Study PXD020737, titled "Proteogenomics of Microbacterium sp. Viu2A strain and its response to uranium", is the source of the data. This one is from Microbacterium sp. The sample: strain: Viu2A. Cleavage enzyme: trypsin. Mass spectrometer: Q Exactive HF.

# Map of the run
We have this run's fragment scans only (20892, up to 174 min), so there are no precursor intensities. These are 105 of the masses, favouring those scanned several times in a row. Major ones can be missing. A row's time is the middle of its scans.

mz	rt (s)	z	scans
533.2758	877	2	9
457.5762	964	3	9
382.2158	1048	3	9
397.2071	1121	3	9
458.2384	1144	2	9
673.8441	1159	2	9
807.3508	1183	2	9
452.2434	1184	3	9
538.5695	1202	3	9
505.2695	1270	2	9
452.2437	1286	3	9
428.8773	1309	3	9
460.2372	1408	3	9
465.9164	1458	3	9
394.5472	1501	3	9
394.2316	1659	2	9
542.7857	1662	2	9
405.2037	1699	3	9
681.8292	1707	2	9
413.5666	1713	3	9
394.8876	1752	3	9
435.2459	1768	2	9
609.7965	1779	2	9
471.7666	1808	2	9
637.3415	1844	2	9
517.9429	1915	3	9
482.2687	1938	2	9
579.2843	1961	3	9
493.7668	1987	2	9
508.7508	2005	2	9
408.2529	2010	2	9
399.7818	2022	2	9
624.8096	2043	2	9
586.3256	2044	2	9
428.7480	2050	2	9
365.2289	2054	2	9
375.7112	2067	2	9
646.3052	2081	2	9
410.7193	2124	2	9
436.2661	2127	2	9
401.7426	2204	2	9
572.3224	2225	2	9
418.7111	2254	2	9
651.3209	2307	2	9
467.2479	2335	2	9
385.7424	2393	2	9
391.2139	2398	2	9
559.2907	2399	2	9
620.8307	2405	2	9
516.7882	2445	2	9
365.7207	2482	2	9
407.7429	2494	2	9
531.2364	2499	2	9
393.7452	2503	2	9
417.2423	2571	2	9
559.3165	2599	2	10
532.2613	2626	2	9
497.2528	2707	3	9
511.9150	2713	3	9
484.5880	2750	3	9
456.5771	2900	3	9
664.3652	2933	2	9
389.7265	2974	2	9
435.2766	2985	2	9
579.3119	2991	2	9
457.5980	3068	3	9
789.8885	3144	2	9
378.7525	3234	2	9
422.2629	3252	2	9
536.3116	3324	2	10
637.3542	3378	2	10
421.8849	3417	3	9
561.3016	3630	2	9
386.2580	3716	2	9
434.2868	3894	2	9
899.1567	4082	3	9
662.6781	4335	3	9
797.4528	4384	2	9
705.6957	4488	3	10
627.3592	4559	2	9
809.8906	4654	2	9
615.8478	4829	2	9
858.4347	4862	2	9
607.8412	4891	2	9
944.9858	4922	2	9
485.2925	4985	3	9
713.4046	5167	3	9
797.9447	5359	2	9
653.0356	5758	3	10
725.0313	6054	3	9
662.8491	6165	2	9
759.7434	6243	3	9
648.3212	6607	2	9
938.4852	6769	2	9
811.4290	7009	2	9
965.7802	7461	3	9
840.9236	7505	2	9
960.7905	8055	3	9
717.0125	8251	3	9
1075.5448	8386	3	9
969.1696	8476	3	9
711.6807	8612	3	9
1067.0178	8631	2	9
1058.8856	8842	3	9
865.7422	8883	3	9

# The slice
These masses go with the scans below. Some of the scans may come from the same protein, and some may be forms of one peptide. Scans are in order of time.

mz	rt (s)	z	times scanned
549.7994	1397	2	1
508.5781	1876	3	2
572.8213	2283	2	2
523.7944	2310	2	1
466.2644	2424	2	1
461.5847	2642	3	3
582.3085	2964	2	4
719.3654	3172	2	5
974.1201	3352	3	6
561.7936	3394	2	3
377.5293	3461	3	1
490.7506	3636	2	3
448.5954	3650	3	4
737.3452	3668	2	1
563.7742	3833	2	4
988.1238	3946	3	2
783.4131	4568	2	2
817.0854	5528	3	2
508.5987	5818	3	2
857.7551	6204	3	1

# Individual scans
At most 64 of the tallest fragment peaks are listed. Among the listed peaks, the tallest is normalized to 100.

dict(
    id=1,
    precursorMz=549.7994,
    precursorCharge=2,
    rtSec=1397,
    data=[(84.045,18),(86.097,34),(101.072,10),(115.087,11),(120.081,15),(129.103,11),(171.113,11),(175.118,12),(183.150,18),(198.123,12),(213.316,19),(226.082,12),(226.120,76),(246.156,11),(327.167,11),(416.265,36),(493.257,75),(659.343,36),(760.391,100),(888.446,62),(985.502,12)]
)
Proposed peptide: IPQTNEAVAR, 0.99
Source protein: Uncharacterized protein (NMQ05_11275, A0ACD4B225, Microbacterium maritypicum)
Annotated peaks: 175.118 -> y1; 246.156 -> y2; 416.265 -> y4; 659.343 -> y6; 760.391 -> y7; 888.446 -> y8; 985.502 -> y9; 493.257 -> y9^2; 183.150 -> a2; 171.113 -> internal AV; 198.123 -> internal PQ-CO; 226.120 -> internal PQ; 327.167 -> internal PQT; 84.045 -> imm. E-H2O; 86.097 -> imm. L/I; 101.072 -> imm. Q

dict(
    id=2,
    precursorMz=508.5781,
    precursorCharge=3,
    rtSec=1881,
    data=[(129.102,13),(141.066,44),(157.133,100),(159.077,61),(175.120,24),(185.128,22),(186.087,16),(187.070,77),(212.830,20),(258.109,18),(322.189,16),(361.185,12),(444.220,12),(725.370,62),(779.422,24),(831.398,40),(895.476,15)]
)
Proposed peptide: GEANAADAVGAHVGER, 0.90
Source protein: Cystathionine beta-synthase (MLI01_04580, A0A4Y4B6P2, Microbacterium maritypicum)
Annotated peaks: 175.120 -> y1; 361.185 -> y3; 725.370 -> y7; 895.476 -> y9; 187.070 -> b2; 258.109 -> b3; 159.077 -> a2; 186.087 -> internal AN

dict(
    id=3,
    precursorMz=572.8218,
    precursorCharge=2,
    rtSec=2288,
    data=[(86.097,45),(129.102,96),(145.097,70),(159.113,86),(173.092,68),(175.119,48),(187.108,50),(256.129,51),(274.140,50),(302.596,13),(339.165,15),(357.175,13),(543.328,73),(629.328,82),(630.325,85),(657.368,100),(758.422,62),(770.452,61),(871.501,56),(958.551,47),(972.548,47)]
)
Proposed peptide: TATTINPALSR, 0.99
Source protein: D-ribose pyranase (rbsD, A0AAD3X2L1, Microbacterium maritypicum)
Annotated peaks: 175.119 -> y1; 543.328 -> y5; 657.368 -> y6; 770.452 -> y7; 871.501 -> y8; 972.548 -> y9; 173.092 -> b2; 274.140 -> b3; 256.129 -> b3-H2O; 357.175 -> b4-H2O; 145.097 -> a2; 86.097 -> imm. L/I

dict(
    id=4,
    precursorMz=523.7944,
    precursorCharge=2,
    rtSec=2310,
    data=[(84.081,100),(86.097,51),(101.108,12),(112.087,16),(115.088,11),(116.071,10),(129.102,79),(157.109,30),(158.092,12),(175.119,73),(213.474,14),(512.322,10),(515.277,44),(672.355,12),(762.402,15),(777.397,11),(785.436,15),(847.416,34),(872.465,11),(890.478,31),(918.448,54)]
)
Proposed peptide: RLIEC[+57.0215]LSR, 0.99
Source protein: Ribonuclease E (F6W70_09845, A0AAD3X5V5, Microbacterium maritypicum)
Annotated peaks: 175.119 -> y1; 777.397 -> y6; 890.478 -> y7; 512.322 -> b4; 672.355 -> b5; 785.436 -> b6; 872.465 -> b7; 157.109 -> y1-H2O; 158.092 -> y1-NH3; 515.277 -> precursor-NH3^2; 86.097 -> imm. L/I; 112.087 -> imm. R-NH3

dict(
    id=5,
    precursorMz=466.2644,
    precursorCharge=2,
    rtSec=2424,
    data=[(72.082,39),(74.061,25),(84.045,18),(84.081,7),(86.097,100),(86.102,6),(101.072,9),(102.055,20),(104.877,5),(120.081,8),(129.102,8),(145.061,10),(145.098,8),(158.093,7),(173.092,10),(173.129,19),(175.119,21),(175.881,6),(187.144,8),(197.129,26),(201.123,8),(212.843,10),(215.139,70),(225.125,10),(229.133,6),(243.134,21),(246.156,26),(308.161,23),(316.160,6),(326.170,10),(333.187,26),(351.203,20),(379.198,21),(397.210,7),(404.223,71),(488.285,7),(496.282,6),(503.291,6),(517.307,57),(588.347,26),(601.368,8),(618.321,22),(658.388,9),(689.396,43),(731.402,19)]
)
Proposed peptide: ELTALAGTR, 0.99
Source protein: C4-type zinc ribbon domain-containing protein (NMQ05_08280, A0ACD4BBL3, Microbacterium maritypicum)
Annotated peaks: 175.119 -> y1; 333.187 -> y3; 404.223 -> y4; 517.307 -> y5; 588.347 -> y6; 689.396 -> y7; 243.134 -> b2; 158.093 -> y1-NH3; 316.160 -> y3-NH3; 225.125 -> b2-H2O; 326.170 -> b3-H2O; 397.210 -> b4-H2O; 102.055 -> a1; 215.139 -> a2; 145.098 -> internal TA-CO; 173.092 -> internal TA; 74.061 -> imm. T; 84.045 -> imm. E-H2O; 86.097 -> imm. L/I

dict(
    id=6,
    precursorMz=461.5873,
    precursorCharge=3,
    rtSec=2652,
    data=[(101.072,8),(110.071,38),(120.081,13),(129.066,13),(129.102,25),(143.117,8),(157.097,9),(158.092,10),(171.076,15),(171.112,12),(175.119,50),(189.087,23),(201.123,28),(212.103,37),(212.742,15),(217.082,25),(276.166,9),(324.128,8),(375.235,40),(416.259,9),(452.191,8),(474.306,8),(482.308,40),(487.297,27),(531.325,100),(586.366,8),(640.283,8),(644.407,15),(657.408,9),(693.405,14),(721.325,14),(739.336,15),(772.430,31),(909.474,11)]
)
Proposed peptide: GADAHSTVIGVVTR, 0.90
Source protein: histidine kinase (F6W70_06040, A0AAD3X433, Microbacterium maritypicum)
Annotated peaks: 175.119 -> y1; 276.166 -> y2; 375.235 -> y3; 474.306 -> y4; 531.325 -> y5; 644.407 -> y6; 129.066 -> b2; 452.191 -> b5; 739.336 -> b8; 158.092 -> y1-NH3; 721.325 -> b8-H2O; 101.072 -> a2; 129.102 -> internal GV-CO; 143.117 -> internal IG-CO; 157.097 -> internal GV; 171.076 -> internal ST-H2O; 171.112 -> internal IG; 189.087 -> internal ST; 201.123 -> internal TV; 324.128 -> internal DAH; 110.071 -> imm. H

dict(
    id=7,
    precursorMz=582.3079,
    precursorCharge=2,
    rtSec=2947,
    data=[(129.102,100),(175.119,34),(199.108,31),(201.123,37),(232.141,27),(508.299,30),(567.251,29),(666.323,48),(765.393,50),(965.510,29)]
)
Proposed peptide: TPTVVVGYDGR, 0.99
Source protein: Phospho-sugar mutase (NMQ05_06335, A0ACD4B9X1, Microbacterium maritypicum)
Annotated peaks: 175.119 -> y1; 232.141 -> y2; 567.251 -> y5; 666.323 -> y6; 765.393 -> y7; 965.510 -> y9; 199.108 -> b2; 201.123 -> internal TV

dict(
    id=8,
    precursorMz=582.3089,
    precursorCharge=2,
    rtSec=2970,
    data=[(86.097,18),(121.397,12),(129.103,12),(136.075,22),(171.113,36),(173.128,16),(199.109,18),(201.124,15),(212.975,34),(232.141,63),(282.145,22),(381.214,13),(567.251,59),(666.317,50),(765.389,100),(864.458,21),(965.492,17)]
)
The same precursor as scan 7 and at about the same time. The peaks in common include scan 7's b2, y2, y5, y6, y7 and y9.
Proposed peptide: TPTVVVGYDGR, 0.99
Source protein: Phospho-sugar mutase (NMQ05_06335, A0ACD4B9X1, Microbacterium maritypicum)
Annotated peaks: 232.141 -> y2; 567.251 -> y5; 666.317 -> y6; 765.389 -> y7; 864.458 -> y8; 965.492 -> y9; 199.109 -> b2; 282.145 -> b3-H2O; 381.214 -> b4-H2O; 171.113 -> a2; 173.128 -> internal TV-CO; 201.124 -> internal TV; 136.075 -> imm. Y

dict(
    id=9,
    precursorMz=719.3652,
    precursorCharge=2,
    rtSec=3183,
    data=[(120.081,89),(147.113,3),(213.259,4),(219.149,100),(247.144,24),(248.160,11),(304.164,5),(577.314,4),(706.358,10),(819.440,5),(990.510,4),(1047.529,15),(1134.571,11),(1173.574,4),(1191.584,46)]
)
Proposed peptide: FVGSGGNLEETVTK, 0.99
Source protein: Ribonuclease E (F6W70_09845, A0AAD3X5V5, Microbacterium maritypicum)
Annotated peaks: 147.113 -> y1; 248.160 -> y2; 577.314 -> y5; 706.358 -> y6; 819.440 -> y7; 990.510 -> y9; 1047.529 -> y10; 1134.571 -> y11; 1191.584 -> y12; 247.144 -> b2; 304.164 -> b3; 1173.574 -> y12-H2O; 219.149 -> a2; 120.081 -> imm. F

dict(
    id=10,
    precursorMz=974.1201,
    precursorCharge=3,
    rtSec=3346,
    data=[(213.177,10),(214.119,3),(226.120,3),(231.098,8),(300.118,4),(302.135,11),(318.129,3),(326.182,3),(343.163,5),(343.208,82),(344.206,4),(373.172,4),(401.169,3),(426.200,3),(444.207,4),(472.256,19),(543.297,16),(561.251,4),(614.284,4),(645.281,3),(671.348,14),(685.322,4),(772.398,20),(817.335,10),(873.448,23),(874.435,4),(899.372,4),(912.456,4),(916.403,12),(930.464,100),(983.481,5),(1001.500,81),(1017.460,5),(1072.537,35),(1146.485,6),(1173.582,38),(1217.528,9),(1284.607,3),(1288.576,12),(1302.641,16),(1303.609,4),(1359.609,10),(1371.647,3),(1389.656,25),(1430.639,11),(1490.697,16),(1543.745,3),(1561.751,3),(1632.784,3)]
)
Proposed peptide: SDNKENEVTEAAAATSETAAGTTQAEPAR, 0.99
Source protein: Small ribosomal subunit protein uS5 (rpsE, A0A4Y4B1K9, Microbacterium maritypicum)
Annotated peaks: 343.208 -> y3; 472.256 -> y4; 543.297 -> y5; 671.348 -> y6; 772.398 -> y7; 873.448 -> y8; 930.464 -> y9; 1001.500 -> y10; 1072.537 -> y11; 1173.582 -> y12; 1302.641 -> y13; 1389.656 -> y14; 1490.697 -> y15; 1561.751 -> y16; 1632.784 -> y17; 817.335 -> b7; 916.403 -> b8; 1017.460 -> b9; 1146.485 -> b10; 1217.528 -> b11; 1288.576 -> b12; 1359.609 -> b13; 1430.639 -> b14; 326.182 -> y3-NH3; 912.456 -> y9-H2O; 983.481 -> y10-H2O; 1284.607 -> y13-H2O; 1371.647 -> y14-H2O; 1543.745 -> y16-H2O; 899.372 -> b8-NH3; 214.119 -> internal AAA; 231.098 -> internal TE; 300.118 -> internal TSE-H2O; 302.135 -> internal TEA; 318.129 -> internal TSE; 343.163 -> internal NEV; 373.172 -> internal TEAA; 426.200 -> internal QAEP; 444.207 -> internal NEVT

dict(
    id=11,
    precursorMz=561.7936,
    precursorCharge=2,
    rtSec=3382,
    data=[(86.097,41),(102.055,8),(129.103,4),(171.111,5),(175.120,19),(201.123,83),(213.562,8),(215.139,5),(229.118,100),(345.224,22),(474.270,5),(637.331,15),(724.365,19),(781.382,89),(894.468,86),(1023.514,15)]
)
Proposed peptide: VEIGSYEGIR, 0.75; or VEIGSYEGLR, 0.25
Leucine and isoleucine cannot be told apart here.
Source protein: 30S ribosomal protein S13 (rpsM, A0ACD4B4K8, Microbacterium maritypicum)
Annotated peaks (best match): 175.120 -> y1; 345.224 -> y3; 474.270 -> y4; 637.331 -> y5; 724.365 -> y6; 781.382 -> y7; 894.468 -> y8; 1023.514 -> y9; 229.118 -> b2; 201.123 -> a2; 171.111 -> internal IG; 86.097 -> imm. L/I; 102.055 -> imm. E

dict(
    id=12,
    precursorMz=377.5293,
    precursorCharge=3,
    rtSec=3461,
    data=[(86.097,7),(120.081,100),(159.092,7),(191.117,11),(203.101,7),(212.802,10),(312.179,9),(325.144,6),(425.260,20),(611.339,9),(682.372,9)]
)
Proposed peptide: FATEAWLHR, 0.99
Source protein: Biotin/lipoate A/B protein ligase family protein (PWF71_15000, A0AAJ5VAB9, Microbacterium maritypicum)
Annotated peaks: 312.179 -> y2; 425.260 -> y3; 611.339 -> y4; 682.372 -> y5; 191.117 -> a2; 86.097 -> imm. L/I; 120.081 -> imm. F; 159.092 -> imm. W

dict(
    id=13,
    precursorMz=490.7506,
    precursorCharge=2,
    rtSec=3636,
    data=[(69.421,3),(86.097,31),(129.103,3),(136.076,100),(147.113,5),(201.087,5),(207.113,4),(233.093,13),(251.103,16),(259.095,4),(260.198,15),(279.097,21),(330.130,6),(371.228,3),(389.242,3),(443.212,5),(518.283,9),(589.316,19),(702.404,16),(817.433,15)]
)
Proposed peptide: YDIAEELK, 0.99
Source protein: Alanine dehydrogenase (ald, A0AAJ5V9D9, Microbacterium maritypicum)
Annotated peaks: 147.113 -> y1; 260.198 -> y2; 389.242 -> y3; 518.283 -> y4; 589.316 -> y5; 702.404 -> y6; 817.433 -> y7; 279.097 -> b2; 129.103 -> y1-H2O; 371.228 -> y3-H2O; 251.103 -> a2; 201.087 -> internal AE; 259.095 -> internal EE; 330.130 -> internal AEE; 443.212 -> internal IAEE; 86.097 -> imm. L/I; 136.076 -> imm. Y

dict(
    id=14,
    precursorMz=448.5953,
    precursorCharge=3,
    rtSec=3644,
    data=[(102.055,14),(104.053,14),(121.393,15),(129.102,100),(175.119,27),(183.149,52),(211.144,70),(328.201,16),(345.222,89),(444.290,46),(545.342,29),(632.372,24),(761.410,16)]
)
Proposed peptide: MKPIIESTVGIR, 0.98
Source protein: Uncharacterized protein (F6W70_02645, A0AAD3X4K1, Microbacterium maritypicum)
Annotated peaks: 175.119 -> y1; 345.222 -> y3; 444.290 -> y4; 545.342 -> y5; 632.372 -> y6; 761.410 -> y7; 328.201 -> y3-NH3; 183.149 -> internal PI-CO; 211.144 -> internal PI; 102.055 -> imm. E; 104.053 -> imm. M

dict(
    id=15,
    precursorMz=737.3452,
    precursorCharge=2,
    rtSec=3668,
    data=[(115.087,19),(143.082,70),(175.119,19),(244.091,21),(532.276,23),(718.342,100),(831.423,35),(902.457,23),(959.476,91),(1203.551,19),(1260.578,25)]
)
Proposed peptide: AAAGDEGAIADLEDR, 0.99
Source protein: Phospho-sugar mutase (NMQ05_06335, A0ACD4B9X1, Microbacterium maritypicum)
Annotated peaks: 175.119 -> y1; 532.276 -> y4; 718.342 -> y6; 831.423 -> y7; 902.457 -> y8; 959.476 -> y9; 1203.551 -> y11; 1260.578 -> y12; 143.082 -> b2; 115.087 -> a2; 244.091 -> internal AGD

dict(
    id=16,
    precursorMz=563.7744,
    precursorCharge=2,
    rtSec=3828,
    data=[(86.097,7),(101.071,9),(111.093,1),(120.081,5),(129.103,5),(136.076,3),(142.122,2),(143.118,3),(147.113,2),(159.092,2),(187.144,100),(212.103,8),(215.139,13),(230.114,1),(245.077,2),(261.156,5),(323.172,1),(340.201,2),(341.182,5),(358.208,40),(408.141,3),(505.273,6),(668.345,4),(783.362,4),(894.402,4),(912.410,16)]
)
Proposed peptide: TIEDYFPNK, 0.99
Source protein: 30S ribosomal protein S9 (rpsI, A0ACD4B938, Microbacterium maritypicum)
Annotated peaks: 147.113 -> y1; 261.156 -> y2; 358.208 -> y3; 505.273 -> y4; 668.345 -> y5; 783.362 -> y6; 912.410 -> y7; 215.139 -> b2; 129.103 -> y1-H2O; 340.201 -> y3-H2O; 341.182 -> y3-NH3; 894.402 -> y7-H2O; 187.144 -> a2; 212.103 -> internal PN; 245.077 -> internal ED; 408.141 -> internal EDY; 86.097 -> imm. L/I; 120.081 -> imm. F; 136.076 -> imm. Y

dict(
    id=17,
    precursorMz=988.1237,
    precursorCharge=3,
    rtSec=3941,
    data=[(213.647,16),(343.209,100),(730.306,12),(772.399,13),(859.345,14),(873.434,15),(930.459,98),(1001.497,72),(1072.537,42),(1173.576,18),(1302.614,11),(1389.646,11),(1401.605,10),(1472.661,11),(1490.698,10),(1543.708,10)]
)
Relative to scan 10, the neutral mass is about 42.01 Da heavier. The peaks in common include that scan's y8, y9, y10, y11, y12, y13, y14 and y15. Moved by the same mass: scan 10's b7 to 859.345, b13 to 1401.605, b14 to 1472.661.
Proposed peptide: [+42.0106]-SDNKENEVTEAAAATSETAAGTTQAEPAR, 0.85
Source protein: Small ribosomal subunit protein uS5 (rpsE, A0A4Y4B1K9, Microbacterium maritypicum)
Annotated peaks: 343.209 -> y3; 772.399 -> y7; 873.434 -> y8; 930.459 -> y9; 1001.497 -> y10; 1072.537 -> y11; 1173.576 -> y12; 1302.614 -> y13; 1389.646 -> y14; 1490.698 -> y15; 730.306 -> b6; 859.345 -> b7; 1401.605 -> b13; 1472.661 -> b14; 1543.708 -> y16-H2O

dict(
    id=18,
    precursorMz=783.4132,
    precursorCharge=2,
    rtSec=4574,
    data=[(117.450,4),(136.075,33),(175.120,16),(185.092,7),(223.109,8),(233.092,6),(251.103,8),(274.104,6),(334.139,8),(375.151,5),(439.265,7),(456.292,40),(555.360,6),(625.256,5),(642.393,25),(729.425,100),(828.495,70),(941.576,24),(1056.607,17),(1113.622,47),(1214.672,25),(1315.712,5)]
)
Proposed peptide: YSTTGDLVSSVPLAR, 0.99
Source protein: DUF7507 domain-containing protein (PWF71_06185, A0AAJ5VDF2, Microbacterium maritypicum)
Annotated peaks: 175.120 -> y1; 456.292 -> y4; 555.360 -> y5; 642.393 -> y6; 729.425 -> y7; 828.495 -> y8; 941.576 -> y9; 1056.607 -> y10; 1113.622 -> y11; 1214.672 -> y12; 1315.712 -> y13; 251.103 -> b2; 625.256 -> b6; 439.265 -> y4-NH3; 233.092 -> b2-H2O; 334.139 -> b3-H2O; 223.109 -> a2; 274.104 -> internal TGD; 375.151 -> internal TTGD; 136.075 -> imm. Y

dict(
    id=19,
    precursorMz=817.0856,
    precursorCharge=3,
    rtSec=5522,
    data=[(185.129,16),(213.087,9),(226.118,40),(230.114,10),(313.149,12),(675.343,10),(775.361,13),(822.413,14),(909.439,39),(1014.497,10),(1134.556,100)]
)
Proposed peptide: IAPDFSVTQVGTVPQSFGAAQSGGK, 0.60
Source protein: DUF7507 domain-containing protein (PWF71_06185, A0AAJ5VDF2, Microbacterium maritypicum), if the peptide is right
Annotated peaks: 675.343 -> y8; 822.413 -> y9; 909.439 -> y10; 1134.556 -> y12; 185.129 -> b2; 230.114 -> y5-NH3^2; 213.087 -> internal PD; 226.118 -> internal PQ; 313.149 -> internal PQS

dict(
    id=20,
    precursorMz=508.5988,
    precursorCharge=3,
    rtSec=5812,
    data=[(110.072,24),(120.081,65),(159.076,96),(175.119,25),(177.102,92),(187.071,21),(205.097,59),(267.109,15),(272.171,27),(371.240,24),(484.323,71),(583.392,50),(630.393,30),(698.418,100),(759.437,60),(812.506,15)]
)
Proposed peptide: DAQALEHELASLAR, 0.90
Source protein: C4-type zinc ribbon domain-containing protein (NMQ05_08280, A0ACD4BBL3, Microbacterium maritypicum)
Annotated peaks: 175.119 -> y1; 630.393 -> y6; 759.437 -> y7; 187.071 -> b2; 159.076 -> a2; 110.072 -> imm. H

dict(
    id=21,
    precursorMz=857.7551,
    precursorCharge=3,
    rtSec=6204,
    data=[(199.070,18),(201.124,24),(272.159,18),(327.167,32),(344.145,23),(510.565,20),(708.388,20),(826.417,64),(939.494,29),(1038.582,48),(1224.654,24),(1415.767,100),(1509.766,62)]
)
Proposed peptide: ESLDDFGAVGAPSTWVLSNHDVVR, 0.60
Source protein: Glycoside hydrolase family 13 protein (F6W70_11525, A0AAD3ZY46, Microbacterium maritypicum), if the peptide is right
Annotated peaks: 826.417 -> y7; 939.494 -> y8; 1038.582 -> y9; 1224.654 -> y10; 1509.766 -> y13; 199.070 -> b2-H2O; 201.124 -> internal SL; 344.145 -> internal LDD

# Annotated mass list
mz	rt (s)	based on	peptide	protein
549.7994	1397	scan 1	IPQTNEAVAR	Uncharacterized protein (A0ACD4B225)
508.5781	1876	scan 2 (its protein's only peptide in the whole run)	GEANAADAVGAHVGER	Cystathionine beta-synthase (A0A4Y4B6P2) (rests on one peptide)
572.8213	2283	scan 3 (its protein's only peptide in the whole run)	TATTINPALSR	rbsD (rests on one peptide)
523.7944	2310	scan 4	RLIEC[+57.0215]LSR	Ribonuclease E (A0AAD3X5V5)
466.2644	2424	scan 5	ELTALAGTR	C4-type zinc ribbon domain-containing protein (A0ACD4BBL3)
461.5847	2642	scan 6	GADAHSTVIGVVTR	histidine kinase (A0AAD3X433)
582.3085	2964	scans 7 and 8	TPTVVVGYDGR	Phospho-sugar mutase (A0ACD4B9X1)
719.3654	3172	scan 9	FVGSGGNLEETVTK	Ribonuclease E (A0AAD3X5V5)
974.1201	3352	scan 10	SDNKENEVTEAAAATSETAAGTTQAEPAR	rpsE
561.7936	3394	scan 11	VEIGSYEGIR (I or L uncertain)	rpsM
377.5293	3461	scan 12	FATEAWLHR	Biotin/lipoate A/B protein ligase family protein (A0AAJ5VAB9)
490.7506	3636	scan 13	YDIAEELK	ald
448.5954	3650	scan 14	MKPIIESTVGIR	Uncharacterized protein (A0AAD3X4K1)
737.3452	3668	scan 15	AAAGDEGAIADLEDR	Phospho-sugar mutase (A0ACD4B9X1)
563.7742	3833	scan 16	TIEDYFPNK	rpsI
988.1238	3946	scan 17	[+42.0106]-SDNKENEVTEAAAATSETAAGTTQAEPAR	rpsE
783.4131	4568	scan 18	YSTTGDLVSSVPLAR	DUF7507 domain-containing protein (A0AAJ5VDF2)
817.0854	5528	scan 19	IAPDFSVTQVGTVPQSFGAAQSGGK (uncertain)	DUF7507 domain-containing protein (A0AAJ5VDF2), if the peptide is right
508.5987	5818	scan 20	DAQALEHELASLAR	C4-type zinc ribbon domain-containing protein (A0ACD4BBL3)
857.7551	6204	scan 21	ESLDDFGAVGAPSTWVLSNHDVVR (uncertain)	Glycoside hydrolase family 13 protein (A0AAD3ZY46), if the peptide is right

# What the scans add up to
- Scans 4 and 9: 2 peptides of Ribonuclease E (F6W70_09845, A0AAD3X5V5, Microbacterium maritypicum). These scans cover residues 587-600 and 641-648 of its 864 residues.
- Scans 5 and 20: 2 peptides of C4-type zinc ribbon domain-containing protein (NMQ05_08280, A0ACD4BBL3, Microbacterium maritypicum). These scans cover residues 50-58 and 94-107 of its 244 residues.
- Scans 7, 8 and 15: 2 peptides of Phospho-sugar mutase (NMQ05_06335, A0ACD4B9X1, Microbacterium maritypicum). These scans cover residues 32-46 and 93-103 of its 556 residues.